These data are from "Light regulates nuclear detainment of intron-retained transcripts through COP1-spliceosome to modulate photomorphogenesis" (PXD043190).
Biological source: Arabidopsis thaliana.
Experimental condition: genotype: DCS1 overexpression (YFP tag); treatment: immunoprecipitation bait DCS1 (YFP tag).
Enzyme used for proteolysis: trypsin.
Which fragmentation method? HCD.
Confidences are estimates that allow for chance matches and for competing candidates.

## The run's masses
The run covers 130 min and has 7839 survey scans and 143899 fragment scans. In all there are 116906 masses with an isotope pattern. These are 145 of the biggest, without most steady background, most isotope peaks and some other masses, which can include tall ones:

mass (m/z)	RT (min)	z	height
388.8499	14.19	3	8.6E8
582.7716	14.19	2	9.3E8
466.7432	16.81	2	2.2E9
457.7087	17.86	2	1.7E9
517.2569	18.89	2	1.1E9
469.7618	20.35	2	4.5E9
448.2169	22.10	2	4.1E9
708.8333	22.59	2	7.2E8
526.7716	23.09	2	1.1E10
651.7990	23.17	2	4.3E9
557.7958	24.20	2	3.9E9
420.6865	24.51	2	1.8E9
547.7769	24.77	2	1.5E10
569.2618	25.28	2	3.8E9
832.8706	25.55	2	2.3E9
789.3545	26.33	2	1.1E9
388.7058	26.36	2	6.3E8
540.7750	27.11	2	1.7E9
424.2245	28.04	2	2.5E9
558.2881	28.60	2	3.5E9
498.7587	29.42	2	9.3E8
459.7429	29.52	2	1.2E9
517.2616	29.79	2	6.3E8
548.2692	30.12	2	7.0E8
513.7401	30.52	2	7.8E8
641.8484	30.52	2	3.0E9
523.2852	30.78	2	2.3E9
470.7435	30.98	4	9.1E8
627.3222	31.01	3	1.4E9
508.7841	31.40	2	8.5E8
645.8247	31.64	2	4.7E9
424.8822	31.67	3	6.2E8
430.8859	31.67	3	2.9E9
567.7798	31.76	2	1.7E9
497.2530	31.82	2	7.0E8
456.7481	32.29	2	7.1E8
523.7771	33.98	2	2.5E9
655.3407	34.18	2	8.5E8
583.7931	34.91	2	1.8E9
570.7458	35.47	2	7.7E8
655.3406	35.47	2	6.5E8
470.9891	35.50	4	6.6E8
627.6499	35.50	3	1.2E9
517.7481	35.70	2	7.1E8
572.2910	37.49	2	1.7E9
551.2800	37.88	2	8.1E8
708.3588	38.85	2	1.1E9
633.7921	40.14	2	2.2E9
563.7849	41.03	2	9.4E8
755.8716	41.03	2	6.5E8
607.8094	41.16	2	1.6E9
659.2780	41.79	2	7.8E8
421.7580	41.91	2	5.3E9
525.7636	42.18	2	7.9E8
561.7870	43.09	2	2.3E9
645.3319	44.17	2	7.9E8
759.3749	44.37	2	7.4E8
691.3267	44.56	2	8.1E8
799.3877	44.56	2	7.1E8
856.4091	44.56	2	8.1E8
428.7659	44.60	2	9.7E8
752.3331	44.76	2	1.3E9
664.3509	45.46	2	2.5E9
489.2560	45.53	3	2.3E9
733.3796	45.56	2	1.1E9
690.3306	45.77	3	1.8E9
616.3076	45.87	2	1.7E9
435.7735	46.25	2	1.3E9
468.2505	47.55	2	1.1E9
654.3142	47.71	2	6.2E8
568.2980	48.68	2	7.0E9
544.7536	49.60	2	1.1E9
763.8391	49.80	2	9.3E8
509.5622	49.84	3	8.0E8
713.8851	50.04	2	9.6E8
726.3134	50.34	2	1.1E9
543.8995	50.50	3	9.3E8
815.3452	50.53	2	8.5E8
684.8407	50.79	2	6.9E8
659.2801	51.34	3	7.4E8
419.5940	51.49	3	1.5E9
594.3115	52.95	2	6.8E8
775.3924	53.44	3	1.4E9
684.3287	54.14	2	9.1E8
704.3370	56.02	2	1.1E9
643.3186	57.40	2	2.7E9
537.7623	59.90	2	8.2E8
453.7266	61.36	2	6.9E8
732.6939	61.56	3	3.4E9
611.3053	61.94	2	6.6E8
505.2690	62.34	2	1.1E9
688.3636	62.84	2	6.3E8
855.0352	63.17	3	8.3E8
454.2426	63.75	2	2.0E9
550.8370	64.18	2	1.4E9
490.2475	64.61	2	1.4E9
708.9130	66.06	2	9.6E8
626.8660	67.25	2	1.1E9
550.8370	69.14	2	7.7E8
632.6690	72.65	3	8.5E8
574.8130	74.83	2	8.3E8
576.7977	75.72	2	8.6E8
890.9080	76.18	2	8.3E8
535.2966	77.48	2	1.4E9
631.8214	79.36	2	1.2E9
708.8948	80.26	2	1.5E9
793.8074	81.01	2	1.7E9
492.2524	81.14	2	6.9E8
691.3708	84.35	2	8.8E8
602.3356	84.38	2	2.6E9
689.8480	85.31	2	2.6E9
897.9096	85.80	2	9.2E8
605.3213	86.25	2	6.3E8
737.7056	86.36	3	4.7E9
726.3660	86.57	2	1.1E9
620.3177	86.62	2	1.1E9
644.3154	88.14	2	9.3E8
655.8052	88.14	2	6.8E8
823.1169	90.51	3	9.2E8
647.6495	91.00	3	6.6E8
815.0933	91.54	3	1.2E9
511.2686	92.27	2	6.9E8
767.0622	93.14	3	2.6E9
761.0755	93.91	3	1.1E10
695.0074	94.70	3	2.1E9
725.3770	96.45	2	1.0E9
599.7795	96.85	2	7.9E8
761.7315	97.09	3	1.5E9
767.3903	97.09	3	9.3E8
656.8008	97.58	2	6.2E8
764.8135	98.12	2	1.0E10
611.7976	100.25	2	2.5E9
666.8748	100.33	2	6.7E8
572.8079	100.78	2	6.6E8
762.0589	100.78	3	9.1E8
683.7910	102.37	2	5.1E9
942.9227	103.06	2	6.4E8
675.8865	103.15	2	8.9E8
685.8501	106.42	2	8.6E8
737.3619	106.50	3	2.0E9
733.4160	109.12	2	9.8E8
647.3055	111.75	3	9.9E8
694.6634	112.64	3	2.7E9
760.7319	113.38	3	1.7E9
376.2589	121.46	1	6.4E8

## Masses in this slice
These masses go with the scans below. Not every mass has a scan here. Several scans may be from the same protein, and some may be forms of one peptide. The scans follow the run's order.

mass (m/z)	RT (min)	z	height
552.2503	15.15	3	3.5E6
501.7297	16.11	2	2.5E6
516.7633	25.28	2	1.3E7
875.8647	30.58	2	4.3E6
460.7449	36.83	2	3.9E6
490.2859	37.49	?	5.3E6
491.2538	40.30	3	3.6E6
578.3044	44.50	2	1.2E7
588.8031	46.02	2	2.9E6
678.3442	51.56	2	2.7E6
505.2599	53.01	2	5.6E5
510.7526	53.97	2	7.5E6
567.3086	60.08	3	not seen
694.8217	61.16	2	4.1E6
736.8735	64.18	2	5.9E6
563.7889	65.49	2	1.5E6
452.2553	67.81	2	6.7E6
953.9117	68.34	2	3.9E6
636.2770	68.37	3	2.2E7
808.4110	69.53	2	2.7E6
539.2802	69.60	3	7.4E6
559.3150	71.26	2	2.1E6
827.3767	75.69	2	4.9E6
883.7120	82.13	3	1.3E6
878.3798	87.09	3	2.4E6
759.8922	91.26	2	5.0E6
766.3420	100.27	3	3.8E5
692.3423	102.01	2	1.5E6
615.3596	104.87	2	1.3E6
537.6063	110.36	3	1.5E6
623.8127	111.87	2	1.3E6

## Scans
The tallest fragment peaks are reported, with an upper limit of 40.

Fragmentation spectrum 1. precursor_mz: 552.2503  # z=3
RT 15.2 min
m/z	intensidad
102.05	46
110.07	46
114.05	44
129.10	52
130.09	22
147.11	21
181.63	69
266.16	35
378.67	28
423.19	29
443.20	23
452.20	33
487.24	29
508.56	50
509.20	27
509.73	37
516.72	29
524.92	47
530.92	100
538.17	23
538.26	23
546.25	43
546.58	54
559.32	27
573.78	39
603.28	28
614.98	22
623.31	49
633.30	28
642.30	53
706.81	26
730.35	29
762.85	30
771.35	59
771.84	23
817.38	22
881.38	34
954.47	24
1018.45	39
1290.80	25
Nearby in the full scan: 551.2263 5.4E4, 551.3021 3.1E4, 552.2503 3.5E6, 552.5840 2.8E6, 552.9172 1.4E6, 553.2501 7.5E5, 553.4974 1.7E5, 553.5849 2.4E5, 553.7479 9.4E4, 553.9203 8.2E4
Candidates:
- [+42.0106]-AEEHKHEESIM[+15.9949]EK (99%)
From: Reticulon-like protein B3 (RTNLB3, Q9SH59)
Fragment matches:
- y_1, 147.11
- y_3, 423.19
- y_5, 623.31
- y_7, 881.38
- y_8, 1018.45
- y_8++, 509.73
- y_9++, 573.78
- y_10++, 642.30
- y_12++, 771.35
- b_1, 114.05
- b_4, 509.20
- b_7++, 452.20
- b_8++, 516.72
- y_1-H2O, 129.10
- y_1-NH3, 130.09
- y_10-H2O++, 633.30
- y_12-NH3++, 762.85
- b_6-H2O++, 378.67
- b_7-H2O++, 443.20
- p-CH4SO+++, 530.92
- p-H2O+++, 546.25
- p-NH3+++, 546.58
- int(HK), 266.16
- imm. E, 102.05
- imm. H, 110.07

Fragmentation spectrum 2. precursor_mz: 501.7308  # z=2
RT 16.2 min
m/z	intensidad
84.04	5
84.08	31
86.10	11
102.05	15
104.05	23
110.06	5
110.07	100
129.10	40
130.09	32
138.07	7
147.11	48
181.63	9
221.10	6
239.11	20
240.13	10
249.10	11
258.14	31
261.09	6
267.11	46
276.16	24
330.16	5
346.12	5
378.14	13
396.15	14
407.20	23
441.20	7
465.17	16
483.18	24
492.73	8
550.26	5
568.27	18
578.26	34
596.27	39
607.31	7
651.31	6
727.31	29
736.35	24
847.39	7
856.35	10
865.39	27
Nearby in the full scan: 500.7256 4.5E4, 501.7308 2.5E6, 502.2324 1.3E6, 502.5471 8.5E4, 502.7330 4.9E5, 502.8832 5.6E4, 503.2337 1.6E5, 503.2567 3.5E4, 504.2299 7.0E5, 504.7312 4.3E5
Candidates:
- HEESIMEK (99%)
From: Reticulon-like protein B3 (RTNLB3, Q9SH59)
Fragment matches:
- y_1, 147.11
- y_2, 276.16
- y_3, 407.20
- y_5, 607.31
- y_6, 736.35
- y_7, 865.39
- b_2, 267.11
- b_3, 396.15
- b_4, 483.18
- b_5, 596.27
- b_6, 727.31
- b_7, 856.35
- y_1-H2O, 129.10
- y_1-NH3, 130.09
- y_2-H2O, 258.14
- y_7-H2O, 847.39
- b_2-H2O, 249.10
- b_3-H2O, 378.14
- b_4-H2O, 465.17
- b_5-H2O, 578.26
- a_2, 239.11
- a_5, 568.27
- p-H2O++, 492.73
- int(ME), 261.09
- int(ESI), 330.16
- int(EES), 346.12
- imm. E-H2O, 84.04
- imm. K-NH3, 84.08
- imm. L/I, 86.10
- imm. E, 102.05
- imm. M, 104.05
- imm. H, 110.07

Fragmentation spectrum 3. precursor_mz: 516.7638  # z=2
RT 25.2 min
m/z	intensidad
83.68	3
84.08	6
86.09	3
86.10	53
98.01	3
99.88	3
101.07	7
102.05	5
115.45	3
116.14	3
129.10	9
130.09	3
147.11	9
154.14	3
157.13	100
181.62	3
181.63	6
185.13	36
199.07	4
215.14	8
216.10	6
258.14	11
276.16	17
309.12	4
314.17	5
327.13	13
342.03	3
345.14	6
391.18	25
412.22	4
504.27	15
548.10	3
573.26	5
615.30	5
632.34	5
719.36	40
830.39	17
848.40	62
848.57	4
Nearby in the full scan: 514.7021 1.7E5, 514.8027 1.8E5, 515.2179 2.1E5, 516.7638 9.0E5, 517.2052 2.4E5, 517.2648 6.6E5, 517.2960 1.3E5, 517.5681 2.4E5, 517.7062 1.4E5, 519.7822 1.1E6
Candidates:
- ALESQIDEK (99%)
From: hypothetical protein (AT9943_LOCUS17204, A0A7G2F590)
Fragment matches:
- y_1, 147.11
- y_2, 276.16
- y_3, 391.18
- y_4, 504.27
- y_6, 719.36
- y_7, 848.40
- b_2, 185.13
- b_3, 314.17
- y_1-H2O, 129.10
- y_1-NH3, 130.09
- y_2-H2O, 258.14
- y_5-NH3, 615.30
- y_7-H2O, 830.39
- a_2, 157.13
- int(SQ), 216.10
- int(ESQ-H2O), 327.13
- int(ESQ), 345.14
- imm. K-NH3, 84.08
- imm. L/I, 86.10
- imm. Q, 101.07
- imm. E, 102.05

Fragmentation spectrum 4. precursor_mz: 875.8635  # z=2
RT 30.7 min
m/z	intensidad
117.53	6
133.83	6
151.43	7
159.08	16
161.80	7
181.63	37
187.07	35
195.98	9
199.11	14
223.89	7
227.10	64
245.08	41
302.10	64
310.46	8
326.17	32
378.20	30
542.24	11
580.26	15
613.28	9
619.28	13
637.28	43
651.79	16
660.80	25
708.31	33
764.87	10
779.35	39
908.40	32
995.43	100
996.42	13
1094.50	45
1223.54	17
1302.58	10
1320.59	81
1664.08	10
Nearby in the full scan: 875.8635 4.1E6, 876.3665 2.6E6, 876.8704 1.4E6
Candidates:
- DADEPEVSEAAGSDGSSK (99%)
From: hypothetical protein (AT9943_LOCUS17204, A0A7G2F590)
Fragment matches:
- y_4, 378.20
- y_6, 580.26
- y_7, 637.28
- y_8, 708.31
- y_9, 779.35
- y_10, 908.40
- y_11, 995.43
- y_12, 1094.50
- y_13, 1223.54
- y_14, 1320.59
- y_14++, 660.80
- b_2, 187.07
- b_3, 302.10
- y_7-H2O, 619.28
- y_14-H2O, 1302.58
- y_14-H2O++, 651.79
- a_2, 159.08
- int(EP-CO), 199.11
- int(EP), 227.10
- int(DE), 245.08
- int(PEV), 326.17
- int(PEVSE), 542.24
- int(PEVSEA), 613.28

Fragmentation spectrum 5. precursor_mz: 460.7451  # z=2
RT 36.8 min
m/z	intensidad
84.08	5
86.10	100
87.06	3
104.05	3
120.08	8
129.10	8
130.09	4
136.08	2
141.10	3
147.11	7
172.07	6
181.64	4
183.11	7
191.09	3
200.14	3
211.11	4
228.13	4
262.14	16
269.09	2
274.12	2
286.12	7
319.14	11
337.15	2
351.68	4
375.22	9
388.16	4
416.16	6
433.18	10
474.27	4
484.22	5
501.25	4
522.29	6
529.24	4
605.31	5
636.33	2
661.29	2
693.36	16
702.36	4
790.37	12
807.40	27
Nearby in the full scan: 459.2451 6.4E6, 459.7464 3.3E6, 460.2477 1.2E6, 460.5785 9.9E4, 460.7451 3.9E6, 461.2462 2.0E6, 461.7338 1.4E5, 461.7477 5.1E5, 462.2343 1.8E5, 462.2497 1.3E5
Candidates:
- INGNFIDK (99%)
From: Photosystem I assembly protein Ycf3 (ycf3, P61843)
Fragment matches:
- y_1, 147.11
- y_2, 262.14
- y_3, 375.22
- y_4, 522.29
- y_6, 693.36
- y_7, 807.40
- b_2, 228.13
- y_1-H2O, 129.10
- y_1-NH3, 130.09
- y_7-NH3, 790.37
- b_2-NH3, 211.11
- b_5-NH3, 529.24
- a_2, 200.14
- int(NG), 172.07
- int(NGN), 286.12
- int(GNF), 319.14
- int(NGNF), 433.18
- imm. K-NH3, 84.08
- imm. L/I, 86.10
- imm. N, 87.06
- imm. F, 120.08

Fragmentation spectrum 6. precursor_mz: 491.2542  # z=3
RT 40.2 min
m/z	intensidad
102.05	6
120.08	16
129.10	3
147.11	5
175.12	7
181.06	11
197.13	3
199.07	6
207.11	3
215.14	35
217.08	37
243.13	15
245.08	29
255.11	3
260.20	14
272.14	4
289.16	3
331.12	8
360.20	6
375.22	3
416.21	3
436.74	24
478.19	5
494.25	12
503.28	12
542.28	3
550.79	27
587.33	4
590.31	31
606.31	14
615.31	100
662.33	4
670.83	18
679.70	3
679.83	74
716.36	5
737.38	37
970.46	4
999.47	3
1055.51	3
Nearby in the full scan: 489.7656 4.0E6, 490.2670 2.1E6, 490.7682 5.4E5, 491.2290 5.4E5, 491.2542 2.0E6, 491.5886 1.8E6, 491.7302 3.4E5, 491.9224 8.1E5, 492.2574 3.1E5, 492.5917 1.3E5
Candidates:
- LEELDRENLANR (99%)
From: Syntaxin-132 (SYP132, Q8VZU2)
Fragment matches:
- y_1, 175.12
- y_2, 289.16
- y_3, 360.20
- y_5, 587.33
- y_6, 716.36
- y_7++, 436.74
- y_8++, 494.25
- y_9++, 550.79
- y_10++, 615.31
- y_11++, 679.83
- b_2, 243.13
- b_8, 999.47
- y_2-NH3, 272.14
- y_8-NH3, 970.46
- y_9-NH3++, 542.28
- y_10-H2O++, 606.31
- y_11-H2O++, 670.83
- a_2, 215.14
- imm. E, 102.05

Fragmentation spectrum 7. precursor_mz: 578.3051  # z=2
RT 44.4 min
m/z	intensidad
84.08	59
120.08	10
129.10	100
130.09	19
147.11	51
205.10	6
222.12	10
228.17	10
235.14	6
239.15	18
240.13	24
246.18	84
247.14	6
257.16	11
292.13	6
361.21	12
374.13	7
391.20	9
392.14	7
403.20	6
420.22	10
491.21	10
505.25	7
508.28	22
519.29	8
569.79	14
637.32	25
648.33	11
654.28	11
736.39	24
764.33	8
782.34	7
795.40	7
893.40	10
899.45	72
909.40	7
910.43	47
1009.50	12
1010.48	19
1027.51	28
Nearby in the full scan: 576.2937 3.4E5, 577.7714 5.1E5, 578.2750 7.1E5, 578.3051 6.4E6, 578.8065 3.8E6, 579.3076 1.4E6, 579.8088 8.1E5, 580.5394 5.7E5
Candidates:
- KQYVEFDVK (99%)
From: Reticulon-like protein B3 (RTNLB3, Q9SH59)
Fragment matches:
- y_1, 147.11
- y_2, 246.18
- y_3, 361.21
- y_4, 508.28
- y_5, 637.32
- y_6, 736.39
- y_7, 899.45
- y_8, 1027.51
- b_2, 257.16
- b_3, 420.22
- b_4, 519.29
- b_5, 648.33
- b_6, 795.40
- b_7, 910.43
- b_8, 1009.50
- b_8++, 505.25
- y_1-H2O, 129.10
- y_1-NH3, 130.09
- y_2-H2O, 228.17
- y_8-NH3, 1010.48
- b_2-H2O, 239.15
- b_2-NH3, 240.13
- b_3-NH3, 403.20
- b_7-NH3, 893.40
- p-NH3++, 569.79
- int(QY), 292.13
- int(EFD-H2O), 374.13
- int(QYV), 391.20
- int(EFD), 392.14
- int(VEFD), 491.21
- imm. K-NH3, 84.08
- imm. F, 120.08

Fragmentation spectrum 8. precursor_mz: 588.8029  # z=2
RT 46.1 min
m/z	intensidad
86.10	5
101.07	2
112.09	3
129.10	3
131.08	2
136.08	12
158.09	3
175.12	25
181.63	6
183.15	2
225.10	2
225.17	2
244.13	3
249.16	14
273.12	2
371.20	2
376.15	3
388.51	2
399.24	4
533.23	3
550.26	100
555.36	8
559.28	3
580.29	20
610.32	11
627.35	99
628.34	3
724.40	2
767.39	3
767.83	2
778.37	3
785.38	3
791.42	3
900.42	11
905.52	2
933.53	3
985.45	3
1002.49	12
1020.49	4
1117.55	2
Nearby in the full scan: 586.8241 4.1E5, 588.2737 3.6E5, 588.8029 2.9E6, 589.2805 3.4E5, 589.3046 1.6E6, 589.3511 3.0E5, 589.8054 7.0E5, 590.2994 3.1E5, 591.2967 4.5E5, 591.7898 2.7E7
Candidates:
- RLEIDPYDR (99%)
From: Photosystem I assembly protein Ycf3 (ycf3, P61843)
Fragment matches:
- y_1, 175.12
- y_4, 550.26
- y_6, 778.37
- y_8, 1020.49
- b_3, 399.24
- b_5, 627.35
- b_6, 724.40
- b_8, 1002.49
- y_1-NH3, 158.09
- y_2-NH3, 273.12
- y_4-NH3, 533.23
- b_5-NH3, 610.32
- b_8-NH3, 985.45
- p-NH3++, 580.29
- imm. L/I, 86.10
- imm. R-NH3, 112.09
- imm. Y, 136.08

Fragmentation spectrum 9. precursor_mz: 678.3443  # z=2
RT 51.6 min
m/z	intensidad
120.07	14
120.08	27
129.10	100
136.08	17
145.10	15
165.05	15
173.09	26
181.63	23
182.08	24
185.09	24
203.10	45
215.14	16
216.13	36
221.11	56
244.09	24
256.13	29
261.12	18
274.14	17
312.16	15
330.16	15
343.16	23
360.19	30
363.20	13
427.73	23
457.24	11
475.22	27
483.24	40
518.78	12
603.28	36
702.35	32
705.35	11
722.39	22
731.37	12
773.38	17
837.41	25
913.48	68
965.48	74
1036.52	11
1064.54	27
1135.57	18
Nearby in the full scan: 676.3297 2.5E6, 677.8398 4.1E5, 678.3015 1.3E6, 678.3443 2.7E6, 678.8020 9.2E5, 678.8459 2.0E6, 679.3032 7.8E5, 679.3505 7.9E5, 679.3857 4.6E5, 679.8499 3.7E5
Candidates:
- FSKPYVDQVATT (99%)
From: hypothetical protein (AT9943_LOCUS17204, A0A7G2F590)
Fragment matches:
- y_1, 120.07
- y_2, 221.11
- b_3, 363.20
- b_6, 722.39
- b_7, 837.41
- b_8, 965.48
- b_8++, 483.24
- b_9, 1064.54
- b_10, 1135.57
- y_2-H2O, 203.10
- y_3-H2O, 274.14
- int(VDQ), 343.16
- int(PYV), 360.19
- int(PYVD), 475.22
- int(PYVDQ), 603.28
- int(PYVDQV), 702.35
- imm. F, 120.08
- imm. Y, 136.08

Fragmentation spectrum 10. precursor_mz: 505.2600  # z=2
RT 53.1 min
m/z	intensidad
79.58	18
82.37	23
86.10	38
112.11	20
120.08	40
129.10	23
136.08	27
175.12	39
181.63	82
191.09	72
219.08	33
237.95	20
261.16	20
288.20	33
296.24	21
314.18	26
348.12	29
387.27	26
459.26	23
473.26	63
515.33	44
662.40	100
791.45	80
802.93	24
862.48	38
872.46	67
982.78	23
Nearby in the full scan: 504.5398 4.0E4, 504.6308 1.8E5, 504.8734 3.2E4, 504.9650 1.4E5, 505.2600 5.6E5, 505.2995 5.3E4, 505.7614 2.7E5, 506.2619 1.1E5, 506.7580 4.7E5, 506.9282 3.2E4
Candidates:
- M[+15.9949]AEFQVLR (99%)
From: Syntaxin-132 (SYP132, Q8VZU2)
Fragment matches:
- y_1, 175.12
- y_2, 288.20
- y_3, 387.27
- y_4, 515.33
- y_5, 662.40
- y_6, 791.45
- y_7, 862.48
- b_2, 219.08
- b_3, 348.12
- a_2, 191.09
- p-CH4SO++, 473.26
- imm. L/I, 86.10
- imm. F, 120.08

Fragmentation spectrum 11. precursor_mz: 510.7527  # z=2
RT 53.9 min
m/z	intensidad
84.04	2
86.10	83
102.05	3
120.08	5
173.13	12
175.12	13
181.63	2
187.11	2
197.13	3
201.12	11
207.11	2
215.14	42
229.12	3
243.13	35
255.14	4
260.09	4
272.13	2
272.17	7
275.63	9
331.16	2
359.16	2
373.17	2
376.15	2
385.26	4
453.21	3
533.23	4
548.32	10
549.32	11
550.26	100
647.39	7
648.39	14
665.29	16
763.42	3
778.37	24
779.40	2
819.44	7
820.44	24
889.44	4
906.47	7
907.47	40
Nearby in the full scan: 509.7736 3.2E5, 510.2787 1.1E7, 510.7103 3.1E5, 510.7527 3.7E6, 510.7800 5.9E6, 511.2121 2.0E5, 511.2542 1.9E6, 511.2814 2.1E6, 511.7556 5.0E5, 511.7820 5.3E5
Relative to scan 8, the neutral mass is about 156.10 Da lighter. Recurring here: scan 8's y_1, y_4 and y_6. Moved by the same mass: scan 8's b_3 to 243.13 (b_2 here).
Candidates:
- LEIDPYDR (99%)
From: Photosystem I assembly protein Ycf3 (ycf3, P61843)
Fragment matches:
- y_1, 175.12
- y_3, 453.21
- y_4, 550.26
- y_4++, 275.63
- y_5, 665.29
- y_6, 778.37
- b_2, 243.13
- y_4-NH3, 533.23
- a_2, 215.14
- int(ID), 229.12
- int(DPY), 376.15
- imm. E-H2O, 84.04
- imm. L/I, 86.10
- imm. E, 102.05
Probable co-eluting peptide: ISGDVYIPR [z=2] - b_2 201.12, y_2 272.17, b_4 373.17, y_3 385.26, y_4 548.32, y_5 647.39, y_7 819.44, y_8 906.47

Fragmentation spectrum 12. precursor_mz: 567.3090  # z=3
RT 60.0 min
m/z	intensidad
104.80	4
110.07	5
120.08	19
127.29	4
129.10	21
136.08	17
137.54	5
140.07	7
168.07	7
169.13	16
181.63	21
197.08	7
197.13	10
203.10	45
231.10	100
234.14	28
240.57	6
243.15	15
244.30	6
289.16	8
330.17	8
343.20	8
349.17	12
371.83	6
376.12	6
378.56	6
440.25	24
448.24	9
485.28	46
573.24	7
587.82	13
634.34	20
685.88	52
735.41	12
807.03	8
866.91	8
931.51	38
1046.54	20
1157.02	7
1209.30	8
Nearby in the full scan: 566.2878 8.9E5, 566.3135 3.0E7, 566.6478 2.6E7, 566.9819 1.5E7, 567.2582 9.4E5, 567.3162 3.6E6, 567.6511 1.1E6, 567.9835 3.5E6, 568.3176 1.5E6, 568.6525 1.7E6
Candidates:
- TEVPVKDPSLSVVDSK (99%)
From: GLABRA2 expression modulator (GEM, Q8S8F8)
Fragment matches:
- y_2, 234.14
- y_3, 349.17
- y_4, 448.24
- y_6, 634.34
- y_9, 931.51
- y_10, 1046.54
- y_11++, 587.82
- y_13++, 685.88
- y_14++, 735.41
- b_2, 231.10
- b_3, 330.17
- y_1-H2O, 129.10
- a_2, 203.10
- int(VP-CO), 169.13
- int(VP), 197.13
- int(VKD), 343.20
- int(PVKD), 440.25

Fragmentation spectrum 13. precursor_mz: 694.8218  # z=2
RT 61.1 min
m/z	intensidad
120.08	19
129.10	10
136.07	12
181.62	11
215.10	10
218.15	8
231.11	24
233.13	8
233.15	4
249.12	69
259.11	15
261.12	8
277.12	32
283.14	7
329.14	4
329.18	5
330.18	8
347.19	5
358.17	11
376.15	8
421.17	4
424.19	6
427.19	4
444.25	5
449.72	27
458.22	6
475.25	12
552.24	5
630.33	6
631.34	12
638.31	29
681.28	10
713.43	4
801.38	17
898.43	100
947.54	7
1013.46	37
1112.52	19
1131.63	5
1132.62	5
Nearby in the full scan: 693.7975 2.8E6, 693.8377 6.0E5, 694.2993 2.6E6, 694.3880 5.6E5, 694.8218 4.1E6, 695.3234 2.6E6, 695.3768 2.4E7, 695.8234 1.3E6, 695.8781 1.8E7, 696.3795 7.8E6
Candidates:
- EFVDPYYQEAK (99%)
From: hypothetical protein (AT9943_LOCUS17204, A0A7G2F590)
Fragment matches:
- y_2, 218.15
- y_3, 347.19
- y_4, 475.25
- y_5, 638.31
- y_6, 801.38
- y_7, 898.43
- y_7++, 449.72
- y_8, 1013.46
- y_9, 1112.52
- b_2, 277.12
- y_1-H2O, 129.10
- y_3-H2O, 329.18
- y_4-NH3, 458.22
- b_2-H2O, 259.11
- b_3-H2O, 358.17
- a_2, 249.12
- int(VD), 215.10
- int(PY-CO), 233.13
- int(PY), 261.12
- int(QEA), 329.14
- int(DPY), 376.15
- int(YQE), 421.17
- int(PYY), 424.19
- int(PYYQ), 552.24
- int(PYYQE), 681.28
- imm. F, 120.08
- imm. Y, 136.07

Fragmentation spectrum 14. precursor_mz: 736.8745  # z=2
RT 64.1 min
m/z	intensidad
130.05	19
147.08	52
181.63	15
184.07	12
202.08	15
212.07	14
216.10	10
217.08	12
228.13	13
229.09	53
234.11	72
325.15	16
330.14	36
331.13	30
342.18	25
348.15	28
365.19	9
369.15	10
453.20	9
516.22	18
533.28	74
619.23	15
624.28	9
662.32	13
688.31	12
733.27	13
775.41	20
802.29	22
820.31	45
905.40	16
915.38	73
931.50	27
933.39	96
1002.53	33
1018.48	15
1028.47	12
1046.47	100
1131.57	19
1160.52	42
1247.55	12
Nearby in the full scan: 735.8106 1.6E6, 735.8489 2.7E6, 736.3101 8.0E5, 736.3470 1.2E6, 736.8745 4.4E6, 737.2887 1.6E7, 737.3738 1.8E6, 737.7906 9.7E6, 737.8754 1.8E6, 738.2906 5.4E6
Candidates:
- NNLEAGVIEPAMSK (99%)
From: T-complex protein 1 subunit alpha (CCT1, P28769)
Fragment matches:
- y_3, 365.19
- y_5, 533.28
- y_6, 662.32
- y_7, 775.41
- y_9, 931.50
- y_10, 1002.53
- y_11, 1131.57
- b_2, 229.09
- b_3, 342.18
- b_2-NH3, 212.07
- b_3-NH3, 325.15
- int(AGV), 228.13

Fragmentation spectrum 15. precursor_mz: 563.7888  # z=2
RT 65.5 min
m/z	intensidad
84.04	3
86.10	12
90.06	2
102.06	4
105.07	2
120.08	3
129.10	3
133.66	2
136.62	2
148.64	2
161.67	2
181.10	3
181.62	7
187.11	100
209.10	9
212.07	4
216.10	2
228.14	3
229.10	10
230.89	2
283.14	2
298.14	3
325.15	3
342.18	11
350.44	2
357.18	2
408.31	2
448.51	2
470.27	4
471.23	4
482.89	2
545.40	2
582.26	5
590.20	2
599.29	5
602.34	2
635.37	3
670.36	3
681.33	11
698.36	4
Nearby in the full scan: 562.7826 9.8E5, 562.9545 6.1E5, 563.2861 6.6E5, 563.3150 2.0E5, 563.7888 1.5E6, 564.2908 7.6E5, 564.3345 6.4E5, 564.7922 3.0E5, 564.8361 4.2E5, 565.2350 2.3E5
Against scan 14, this peptide measures about 346.17 Da lighter. Recurring here: that scan's b_2 and b_3. Shifted by that mass: scan 14's y_5 to 187.11 (y_2 here).
Candidates:
- NNLEAGVIEPA (99%)
From: T-complex protein 1 subunit alpha (CCT1, P28769)
Fragment matches:
- y_1, 90.06
- y_2, 187.11
- b_2, 229.10
- b_3, 342.18
- b_4, 471.23
- b_6, 599.29
- b_7, 698.36
- y_3-H2O, 298.14
- b_2-NH3, 212.07
- b_3-NH3, 325.15
- b_6-NH3, 582.26
- b_7-NH3, 681.33
- a_7, 670.36
- int(NL), 228.14
- int(NLE), 357.18
- imm. E-H2O, 84.04
- imm. L/I, 86.10
- imm. E, 102.06

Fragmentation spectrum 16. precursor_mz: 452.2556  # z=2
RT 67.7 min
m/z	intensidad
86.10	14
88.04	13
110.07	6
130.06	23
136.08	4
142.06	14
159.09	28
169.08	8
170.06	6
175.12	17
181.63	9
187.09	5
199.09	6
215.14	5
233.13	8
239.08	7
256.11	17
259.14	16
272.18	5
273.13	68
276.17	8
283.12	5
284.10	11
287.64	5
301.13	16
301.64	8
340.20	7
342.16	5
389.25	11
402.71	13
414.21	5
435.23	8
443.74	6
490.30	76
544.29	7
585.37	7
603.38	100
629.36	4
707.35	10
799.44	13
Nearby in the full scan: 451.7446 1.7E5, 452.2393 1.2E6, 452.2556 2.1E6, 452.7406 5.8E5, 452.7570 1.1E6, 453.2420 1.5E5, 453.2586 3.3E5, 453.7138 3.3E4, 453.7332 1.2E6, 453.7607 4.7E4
Candidates:
- NWLTITR (99%)
From: Photosystem I assembly protein Ycf3 (ycf3, P61843)
Fragment matches:
- y_1, 175.12
- y_2, 276.17
- y_3, 389.25
- y_4, 490.30
- y_5, 603.38
- b_2, 301.13
- b_3, 414.21
- y_2-NH3, 259.14
- y_5-H2O, 585.37
- b_2-H2O, 283.12
- b_2-NH3, 284.10
- a_2, 273.13
- p-NH3++, 443.74
- int(LT), 215.14
- imm. L/I, 86.10
- imm. W, 159.09

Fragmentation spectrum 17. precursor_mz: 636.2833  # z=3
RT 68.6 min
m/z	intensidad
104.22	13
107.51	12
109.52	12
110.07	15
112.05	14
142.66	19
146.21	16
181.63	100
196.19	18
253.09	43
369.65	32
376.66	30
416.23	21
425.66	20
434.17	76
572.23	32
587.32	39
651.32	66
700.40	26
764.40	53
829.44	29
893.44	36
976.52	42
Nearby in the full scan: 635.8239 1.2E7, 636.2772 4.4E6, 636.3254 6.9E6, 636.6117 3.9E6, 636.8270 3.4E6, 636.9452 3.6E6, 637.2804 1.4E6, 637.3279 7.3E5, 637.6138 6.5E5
Candidates:
- DHSFHNEFEISEM[+15.9949]LR (90%)
From: Glutamate decarboxylase 2 (GAD2, Q42472)
Fragment matches:
- y_5, 651.32
- y_6, 764.40
- y_7, 893.44
- b_2, 253.09
- b_6++, 369.65
- b_7++, 434.17
- b_9++, 572.23
- y_7-CH4SO, 829.44
- y_8-CH4SO, 976.52
- b_7-NH3++, 425.66
- imm. H, 110.07

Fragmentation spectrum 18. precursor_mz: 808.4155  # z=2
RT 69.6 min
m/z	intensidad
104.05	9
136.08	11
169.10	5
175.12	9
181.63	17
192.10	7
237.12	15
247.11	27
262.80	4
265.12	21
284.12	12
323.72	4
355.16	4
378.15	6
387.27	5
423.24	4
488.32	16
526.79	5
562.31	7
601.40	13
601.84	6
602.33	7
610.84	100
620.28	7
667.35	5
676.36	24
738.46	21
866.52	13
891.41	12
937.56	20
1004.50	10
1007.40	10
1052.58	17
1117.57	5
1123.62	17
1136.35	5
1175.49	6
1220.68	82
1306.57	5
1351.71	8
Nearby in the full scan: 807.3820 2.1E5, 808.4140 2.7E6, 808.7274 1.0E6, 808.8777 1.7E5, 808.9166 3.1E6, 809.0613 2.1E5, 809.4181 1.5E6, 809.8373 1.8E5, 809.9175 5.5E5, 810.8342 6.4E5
Candidates:
- YTMPADAQHITVLR (99%)
From: Glutamate decarboxylase 2 (GAD2, Q42472)
Fragment matches:
- y_1, 175.12
- y_3, 387.27
- y_4, 488.32
- y_5, 601.40
- y_6, 738.46
- y_7, 866.52
- y_8, 937.56
- y_9, 1052.58
- y_9++, 526.79
- y_10, 1123.62
- y_10++, 562.31
- y_11, 1220.68
- y_11++, 610.84
- y_12, 1351.71
- y_12++, 676.36
- b_2, 265.12
- y_11-H2O++, 601.84
- y_11-NH3++, 602.33
- y_12-H2O++, 667.35
- b_2-H2O, 247.11
- b_3-H2O, 378.15
- a_2, 237.12
- int(PA), 169.10
- int(PAD), 284.12
- int(PADA), 355.16
- int(PADAQH), 620.28
- imm. M, 104.05
- imm. Y, 136.08

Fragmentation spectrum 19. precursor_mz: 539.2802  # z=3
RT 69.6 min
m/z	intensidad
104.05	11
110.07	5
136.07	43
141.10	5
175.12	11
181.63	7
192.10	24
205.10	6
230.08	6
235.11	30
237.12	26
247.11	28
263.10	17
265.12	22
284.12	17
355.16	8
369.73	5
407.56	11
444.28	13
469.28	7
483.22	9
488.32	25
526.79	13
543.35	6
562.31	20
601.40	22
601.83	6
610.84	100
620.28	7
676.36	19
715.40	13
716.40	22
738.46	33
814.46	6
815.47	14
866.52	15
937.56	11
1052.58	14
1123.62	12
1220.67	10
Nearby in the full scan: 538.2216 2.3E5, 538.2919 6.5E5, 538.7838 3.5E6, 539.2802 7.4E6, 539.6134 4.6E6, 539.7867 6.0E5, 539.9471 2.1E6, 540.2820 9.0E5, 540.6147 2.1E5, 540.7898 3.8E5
The same neutral mass as scan 18, in a different charge state and at about the same time. Shared peaks include scan 18's y_8, y_9, y_9++, y_10, y_10++, y_11, y_11++ and y_12++.
Candidates:
- YTMPADAQHITVLR (99%)
From: Glutamate decarboxylase 2 (GAD2, Q42472)
Fragment matches:
- y_1, 175.12
- y_4, 488.32
- y_5, 601.40
- y_6, 738.46
- y_6++, 369.73
- y_7, 866.52
- y_8, 937.56
- y_8++, 469.28
- y_9, 1052.58
- y_9++, 526.79
- y_10, 1123.62
- y_10++, 562.31
- y_11, 1220.67
- y_11++, 610.84
- y_11+++, 407.56
- y_12++, 676.36
- b_2, 265.12
- y_11-H2O++, 601.83
- b_2-H2O, 247.11
- a_2, 237.12
- int(PAD), 284.12
- int(PADA), 355.16
- int(PADAQ), 483.22
- int(PADAQH), 620.28
- imm. M, 104.05
- imm. H, 110.07
- imm. Y, 136.07

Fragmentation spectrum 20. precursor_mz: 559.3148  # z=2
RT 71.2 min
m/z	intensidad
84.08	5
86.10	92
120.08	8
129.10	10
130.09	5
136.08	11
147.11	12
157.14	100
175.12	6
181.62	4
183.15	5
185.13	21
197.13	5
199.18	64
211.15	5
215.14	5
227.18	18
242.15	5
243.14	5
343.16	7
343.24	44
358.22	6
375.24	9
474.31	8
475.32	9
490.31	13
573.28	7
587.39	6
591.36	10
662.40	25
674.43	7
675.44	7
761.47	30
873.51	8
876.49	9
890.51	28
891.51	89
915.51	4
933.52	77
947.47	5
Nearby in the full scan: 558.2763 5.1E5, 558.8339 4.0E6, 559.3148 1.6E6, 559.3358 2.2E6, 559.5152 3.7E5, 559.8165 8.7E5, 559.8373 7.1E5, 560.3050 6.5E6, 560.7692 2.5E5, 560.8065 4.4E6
Candidates:
- AIGDVATFPVK (99%)
From: Monodehydroascorbate reductase 4, peroxisomal (MDAR4, Q9LK94)
Fragment matches:
- y_1, 147.11
- y_3, 343.24
- y_4, 490.31
- y_5, 591.36
- y_6, 662.40
- y_7, 761.47
- y_8, 876.49
- y_9, 933.52
- b_2, 185.13
- b_3, 242.15
- y_1-H2O, 129.10
- y_1-NH3, 130.09
- y_9-H2O, 915.51
- a_2, 157.14
- int(PV), 197.13
- int(GDVA), 343.16
- imm. K-NH3, 84.08
- imm. L/I, 86.10
- imm. F, 120.08

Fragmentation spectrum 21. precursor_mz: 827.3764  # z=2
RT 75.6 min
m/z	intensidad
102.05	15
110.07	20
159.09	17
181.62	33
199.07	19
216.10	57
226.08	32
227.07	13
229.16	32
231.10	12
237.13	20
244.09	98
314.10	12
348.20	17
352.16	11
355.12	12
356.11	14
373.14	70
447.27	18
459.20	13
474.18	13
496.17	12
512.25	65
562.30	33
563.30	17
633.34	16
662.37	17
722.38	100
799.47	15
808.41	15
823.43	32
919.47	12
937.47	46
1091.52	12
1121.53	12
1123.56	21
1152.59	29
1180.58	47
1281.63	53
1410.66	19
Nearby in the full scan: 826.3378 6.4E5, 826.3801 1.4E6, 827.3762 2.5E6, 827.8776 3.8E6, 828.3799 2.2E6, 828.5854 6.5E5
Candidates:
- NEETGWNTPIHVDAA (99%)
From: Glutamate decarboxylase 2 (GAD2, Q42472)
Fragment matches:
- y_5, 512.25
- y_7, 722.38
- y_8, 823.43
- y_9, 937.47
- y_10, 1123.56
- y_11, 1180.58
- y_12, 1281.63
- y_13, 1410.66
- b_2, 244.09
- b_3, 373.14
- b_4, 474.18
- y_9-H2O, 919.47
- b_2-H2O, 226.08
- b_2-NH3, 227.07
- b_3-H2O, 355.12
- b_3-NH3, 356.11
- a_2, 216.10
- int(HV), 237.13
- int(PIH), 348.20
- int(HVD), 352.16
- int(PIHV), 447.27
- int(TGWN), 459.20
- int(PIHVD), 562.30
- int(PIHVDA), 633.34
- imm. E, 102.05
- imm. H, 110.07
- imm. W, 159.09

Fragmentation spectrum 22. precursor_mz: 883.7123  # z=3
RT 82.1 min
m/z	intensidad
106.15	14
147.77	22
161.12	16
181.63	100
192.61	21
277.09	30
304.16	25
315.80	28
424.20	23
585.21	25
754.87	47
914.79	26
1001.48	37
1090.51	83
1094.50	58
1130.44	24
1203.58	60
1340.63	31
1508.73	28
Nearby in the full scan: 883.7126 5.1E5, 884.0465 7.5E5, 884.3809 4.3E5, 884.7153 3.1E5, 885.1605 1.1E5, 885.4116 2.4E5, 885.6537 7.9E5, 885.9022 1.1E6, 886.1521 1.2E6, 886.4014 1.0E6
Candidates:
- ADM[+15.9949]EGEETFDPAHLGSADEVVEER (60%)
From: T-complex protein 1 subunit alpha (CCT1, P28769), if the peptide is right
Fragment matches:
- y_2, 304.16
- y_10, 1090.51
- y_11, 1203.58
- y_12, 1340.63
- y_14, 1508.73
- y_14++, 754.87
- b_6-CH4SO, 585.21

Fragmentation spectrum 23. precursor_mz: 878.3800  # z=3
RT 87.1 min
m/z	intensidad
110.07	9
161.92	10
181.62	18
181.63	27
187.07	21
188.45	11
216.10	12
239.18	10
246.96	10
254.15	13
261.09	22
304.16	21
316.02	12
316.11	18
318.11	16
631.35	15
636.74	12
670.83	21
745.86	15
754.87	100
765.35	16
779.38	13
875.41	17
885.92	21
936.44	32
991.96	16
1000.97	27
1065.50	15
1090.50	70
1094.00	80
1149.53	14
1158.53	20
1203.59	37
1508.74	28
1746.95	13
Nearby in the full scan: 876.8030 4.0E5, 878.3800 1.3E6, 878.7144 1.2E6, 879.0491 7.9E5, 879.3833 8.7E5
Candidates:
- ADMEGEETFDPAHLGSADEVVEER (99%)
From: T-complex protein 1 subunit alpha (CCT1, P28769)
Fragment matches:
- y_2, 304.16
- y_5, 631.35
- y_7, 875.41
- y_10, 1090.50
- y_11, 1203.59
- y_12++, 670.83
- y_14, 1508.74
- y_14++, 754.87
- y_16++, 885.92
- y_17++, 936.44
- y_18++, 1000.97
- y_19++, 1065.50
- y_20++, 1094.00
- y_21++, 1158.53
- b_2, 187.07
- b_3, 318.11
- y_14-H2O++, 745.86
- y_18-H2O++, 991.96
- y_21-H2O++, 1149.53
- int(GSA), 216.10
- int(ME), 261.09
- int(EGE), 316.11
- imm. H, 110.07

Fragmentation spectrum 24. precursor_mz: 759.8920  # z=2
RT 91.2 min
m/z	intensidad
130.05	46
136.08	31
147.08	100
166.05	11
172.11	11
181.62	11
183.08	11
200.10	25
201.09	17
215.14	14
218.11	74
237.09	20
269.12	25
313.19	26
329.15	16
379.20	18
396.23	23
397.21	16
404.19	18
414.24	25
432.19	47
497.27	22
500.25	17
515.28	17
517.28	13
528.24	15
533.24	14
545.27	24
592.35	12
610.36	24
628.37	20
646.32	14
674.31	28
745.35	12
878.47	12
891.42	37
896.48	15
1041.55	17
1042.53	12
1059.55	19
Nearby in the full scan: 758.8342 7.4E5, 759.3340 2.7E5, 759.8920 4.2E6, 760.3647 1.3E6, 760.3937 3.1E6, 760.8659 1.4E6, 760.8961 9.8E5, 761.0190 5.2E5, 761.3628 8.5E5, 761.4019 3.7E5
Candidates:
- QAITLTPGNYIEAQ (98%)
From: Photosystem I assembly protein Ycf3 (ycf3, P61843)
Fragment matches:
- y_1, 147.08
- y_2, 218.11
- y_8, 891.42
- b_2, 200.10
- b_3, 313.19
- b_4, 414.24
- b_6, 628.37
- b_9, 896.48
- b_10, 1059.55
- y_1-NH3, 130.05
- y_2-NH3, 201.09
- y_3-H2O, 329.15
- b_2-NH3, 183.08
- b_4-H2O, 396.23
- b_4-NH3, 397.21
- b_6-H2O, 610.36
- b_9-H2O, 878.47
- b_10-H2O, 1041.55
- b_10-NH3, 1042.53
- a_2, 172.11
- int(IT), 215.14
- int(PGN), 269.12
- int(PGNY), 432.19
- int(PGNYI), 545.27
- int(PGNYIE), 674.31
- imm. Y, 136.08

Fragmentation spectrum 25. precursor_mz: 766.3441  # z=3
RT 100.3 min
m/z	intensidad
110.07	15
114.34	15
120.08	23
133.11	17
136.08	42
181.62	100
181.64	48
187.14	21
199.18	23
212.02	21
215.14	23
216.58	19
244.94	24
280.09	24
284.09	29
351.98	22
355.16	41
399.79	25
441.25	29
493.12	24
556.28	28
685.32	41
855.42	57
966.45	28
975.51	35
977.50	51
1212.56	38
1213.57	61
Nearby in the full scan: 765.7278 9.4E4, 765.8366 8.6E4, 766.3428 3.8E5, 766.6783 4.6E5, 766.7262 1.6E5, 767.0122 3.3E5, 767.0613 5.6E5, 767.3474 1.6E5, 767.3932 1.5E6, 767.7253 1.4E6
Candidates:
- EGDVELGEQQGGDQGLEDFFK (90%)
From: Syntaxin-132 (SYP132, Q8VZU2)
Fragment matches:
- y_3, 441.25
- y_4, 556.28
- y_5, 685.32
- y_7, 855.42
- y_11, 1212.56
- y_8-NH3, 966.45
- b_3-H2O, 284.09
- imm. F, 120.08

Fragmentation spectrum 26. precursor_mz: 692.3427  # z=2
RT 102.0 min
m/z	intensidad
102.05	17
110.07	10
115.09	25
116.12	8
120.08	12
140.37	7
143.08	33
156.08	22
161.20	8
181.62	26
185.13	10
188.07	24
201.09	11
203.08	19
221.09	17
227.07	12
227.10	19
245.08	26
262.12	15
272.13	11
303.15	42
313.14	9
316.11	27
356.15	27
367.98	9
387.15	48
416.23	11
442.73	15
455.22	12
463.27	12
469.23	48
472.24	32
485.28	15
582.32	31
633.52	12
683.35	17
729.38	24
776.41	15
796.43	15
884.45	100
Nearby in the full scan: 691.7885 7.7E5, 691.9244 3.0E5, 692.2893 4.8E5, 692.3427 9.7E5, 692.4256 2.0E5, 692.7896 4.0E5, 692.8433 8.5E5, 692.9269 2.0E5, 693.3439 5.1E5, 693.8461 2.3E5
Candidates:
- AAEDLPEELIFH (99%)
From: Glutamate decarboxylase 2 (GAD2, Q42472)
Fragment matches:
- y_1, 156.08
- y_2, 303.15
- y_3, 416.23
- y_7, 884.45
- y_7++, 442.73
- b_2, 143.08
- b_3, 272.13
- b_4, 387.15
- a_2, 115.09
- int(AED), 316.11
- int(PEE), 356.15
- int(EDLP), 455.22
- int(LPEE), 469.23
- int(PEELI), 582.32
- int(PEELIF), 729.38
- imm. E, 102.05
- imm. H, 110.07
- imm. F, 120.08

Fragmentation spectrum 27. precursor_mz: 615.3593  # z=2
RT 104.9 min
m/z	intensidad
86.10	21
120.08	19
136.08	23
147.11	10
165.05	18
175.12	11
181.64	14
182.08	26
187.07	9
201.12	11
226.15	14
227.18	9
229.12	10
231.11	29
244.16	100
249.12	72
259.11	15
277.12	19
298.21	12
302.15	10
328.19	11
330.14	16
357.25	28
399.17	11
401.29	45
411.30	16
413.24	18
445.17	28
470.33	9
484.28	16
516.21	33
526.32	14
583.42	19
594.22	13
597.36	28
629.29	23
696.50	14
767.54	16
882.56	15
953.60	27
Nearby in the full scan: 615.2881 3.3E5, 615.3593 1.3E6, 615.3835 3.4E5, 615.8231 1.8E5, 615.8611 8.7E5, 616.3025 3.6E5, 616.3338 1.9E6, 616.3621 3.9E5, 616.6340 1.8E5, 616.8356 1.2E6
Candidates:
- EFADALLIIPK (99%)
From: T-complex protein 1 subunit alpha (CCT1, P28769)
Fragment matches:
- y_1, 147.11
- y_2, 244.16
- y_3, 357.25
- y_4, 470.33
- y_5, 583.42
- y_6, 696.50
- y_7, 767.54
- y_8, 882.56
- y_9, 953.60
- b_2, 277.12
- y_2-H2O, 226.15
- b_2-H2O, 259.11
- b_3-H2O, 330.14
- b_4-H2O, 445.17
- b_5-H2O, 516.21
- b_6-H2O, 629.29
- a_2, 249.12
- int(AD), 187.07
- int(LL), 227.18
- int(ALL), 298.21
- int(ALLI), 411.30
- int(DALL), 413.24
- imm. L/I, 86.10
- imm. F, 120.08

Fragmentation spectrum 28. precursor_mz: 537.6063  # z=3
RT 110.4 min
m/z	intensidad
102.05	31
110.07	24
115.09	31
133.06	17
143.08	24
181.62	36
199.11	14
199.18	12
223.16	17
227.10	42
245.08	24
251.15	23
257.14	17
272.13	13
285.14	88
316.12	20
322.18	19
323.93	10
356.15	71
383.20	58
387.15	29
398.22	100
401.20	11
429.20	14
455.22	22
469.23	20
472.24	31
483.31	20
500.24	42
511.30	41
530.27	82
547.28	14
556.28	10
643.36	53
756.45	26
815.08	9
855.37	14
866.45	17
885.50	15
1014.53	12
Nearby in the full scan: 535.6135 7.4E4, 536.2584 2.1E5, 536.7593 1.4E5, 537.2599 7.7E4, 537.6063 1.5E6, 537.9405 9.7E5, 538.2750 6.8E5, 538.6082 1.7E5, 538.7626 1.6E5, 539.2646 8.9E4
Compared with scan 26, this peptide measures about 227.13 Da heavier. The peaks in common include that scan's b_2, b_3 and b_4. Shifted by that mass, divided by the ion's charge: scan 26's y_1 to 383.20 (y_3 here), y_2 to 530.27 (y_4 here), y_3 to 643.36 (y_5 here), y_7++ to 556.28 (y_9++ here).
Candidates:
- AAEDLPEELIFHIN (99%)
From: Glutamate decarboxylase 2 (GAD2, Q42472)
Fragment matches:
- y_1, 133.06
- y_3, 383.20
- y_4, 530.27
- y_5, 643.36
- y_5++, 322.18
- y_6, 756.45
- y_7, 885.50
- y_8, 1014.53
- y_9++, 556.28
- b_2, 143.08
- b_3, 272.13
- b_4, 387.15
- b_5, 500.24
- b_8, 855.37
- y_9-H2O++, 547.28
- a_2, 115.09
- a_5, 472.24
- int(PE-CO), 199.11
- int(HI-CO), 223.16
- int(PE), 227.10
- int(ED), 245.08
- int(HI), 251.15
- int(FH-CO), 257.14
- int(FH), 285.14
- int(AED), 316.12
- int(PEE), 356.15
- int(IFH), 398.22
- int(AEDL), 429.20
- int(EDLP), 455.22
- int(LPEE), 469.23
- int(LIFH), 511.30
- imm. E, 102.05
- imm. H, 110.07

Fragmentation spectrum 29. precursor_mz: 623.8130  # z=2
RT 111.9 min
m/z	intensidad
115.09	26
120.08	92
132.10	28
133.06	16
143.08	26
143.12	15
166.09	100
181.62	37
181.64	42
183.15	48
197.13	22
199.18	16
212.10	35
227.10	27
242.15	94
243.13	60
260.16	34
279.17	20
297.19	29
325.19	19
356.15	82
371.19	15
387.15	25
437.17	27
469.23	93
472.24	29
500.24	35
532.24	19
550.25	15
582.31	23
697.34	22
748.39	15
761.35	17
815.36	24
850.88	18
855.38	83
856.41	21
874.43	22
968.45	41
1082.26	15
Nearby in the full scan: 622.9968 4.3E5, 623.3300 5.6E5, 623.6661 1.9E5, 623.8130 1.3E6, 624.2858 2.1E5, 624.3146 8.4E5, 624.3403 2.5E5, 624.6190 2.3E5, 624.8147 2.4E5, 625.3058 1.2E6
Against scan 26, the neutral mass is about 137.06 Da lighter. The peaks in common include scan 26's b_2 and b_4. Moved by the same mass: scan 26's y_2 to 166.09 (y_1 here), y_3 to 279.17 (y_2 here).
Candidates:
- AAEDLPEELIF (99%)
From: Glutamate decarboxylase 2 (GAD2, Q42472)
Fragment matches:
- y_1, 166.09
- y_2, 279.17
- b_2, 143.08
- b_4, 387.15
- b_5, 500.24
- b_8, 855.38
- a_2, 115.09
- a_5, 472.24
- int(PEE), 356.15
- int(LPEE), 469.23
- int(PEELI), 582.31
- imm. F, 120.08

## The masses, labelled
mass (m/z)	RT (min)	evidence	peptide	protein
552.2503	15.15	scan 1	[+42.0106]-AEEHKHEESIM[+15.9949]EK	RTNLB3
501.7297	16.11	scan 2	HEESIMEK	RTNLB3
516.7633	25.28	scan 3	ALESQIDEK	hypothetical protein (A0A7G2F590)
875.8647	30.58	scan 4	DADEPEVSEAAGSDGSSK	hypothetical protein (A0A7G2F590)
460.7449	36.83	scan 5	INGNFIDK	ycf3
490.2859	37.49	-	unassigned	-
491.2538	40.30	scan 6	LEELDRENLANR	SYP132
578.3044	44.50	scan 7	KQYVEFDVK	RTNLB3
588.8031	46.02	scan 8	RLEIDPYDR	ycf3
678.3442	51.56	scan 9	FSKPYVDQVATT	hypothetical protein (A0A7G2F590)
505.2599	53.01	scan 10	M[+15.9949]AEFQVLR	SYP132
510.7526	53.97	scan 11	LEIDPYDR	ycf3
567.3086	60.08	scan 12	TEVPVKDPSLSVVDSK	GEM
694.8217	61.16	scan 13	EFVDPYYQEAK	hypothetical protein (A0A7G2F590)
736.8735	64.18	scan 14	NNLEAGVIEPAMSK	CCT1
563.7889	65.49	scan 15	NNLEAGVIEPA	CCT1
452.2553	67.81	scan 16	NWLTITR	ycf3
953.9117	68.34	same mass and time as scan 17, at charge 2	DHSFHNEFEISEM[+15.9949]LR	GAD2
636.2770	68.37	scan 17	DHSFHNEFEISEM[+15.9949]LR	GAD2
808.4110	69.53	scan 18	YTMPADAQHITVLR	GAD2
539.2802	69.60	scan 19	YTMPADAQHITVLR	GAD2
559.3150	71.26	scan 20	AIGDVATFPVK	MDAR4
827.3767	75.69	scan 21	NEETGWNTPIHVDAA	GAD2
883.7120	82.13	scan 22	ADM[+15.9949]EGEETFDPAHLGSADEVVEER (uncertain)	CCT1, if the peptide is right
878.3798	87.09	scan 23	ADMEGEETFDPAHLGSADEVVEER	CCT1
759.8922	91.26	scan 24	QAITLTPGNYIEAQ	ycf3
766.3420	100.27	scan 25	EGDVELGEQQGGDQGLEDFFK	SYP132
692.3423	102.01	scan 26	AAEDLPEELIFH	GAD2
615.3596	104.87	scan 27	EFADALLIIPK	CCT1
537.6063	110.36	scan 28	AAEDLPEELIFHIN	GAD2
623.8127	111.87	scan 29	AAEDLPEELIF	GAD2

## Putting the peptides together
- Scans 1, 2 and 7: 3 peptides of Reticulon-like protein B3 (RTNLB3, Q9SH59). These scans cover residues 2-14 and 226-234 of its 255 residues.
- Scans 3, 4, 9 and 13: 4 peptides of hypothetical protein (AT9943_LOCUS17204, A0A7G2F590). These scans cover residues 23-40, 52-60, 305-315 and 317-328 of its 437 residues.
- Scans 5, 8, 11, 16 and 24: 5 peptides of Photosystem I assembly protein Ycf3 (ycf3, P61843). These scans cover residues 6-13, 63-71 and 145-165 of its 168 residues.
- Scans 6, 10 and 25: 3 peptides of Syntaxin-132 (SYP132, Q8VZU2). These scans cover residues 19-39, 99-110 and 140-147 of its 304 residues.
- Scans 14, 15, 23 and 27: 4 peptides of T-complex protein 1 subunit alpha (CCT1, P28769). These scans cover residues 335-358, 443-453 and 500-513 of its 545 residues. Scan 22 may belong here too.
- Scans 17, 18, 19, 21, 26, 28 and 29: 6 peptides of Glutamate decarboxylase 2 (GAD2, Q42472). These scans cover residues 231-245, 291-304, 381-395 and 404-417 of its 494 residues.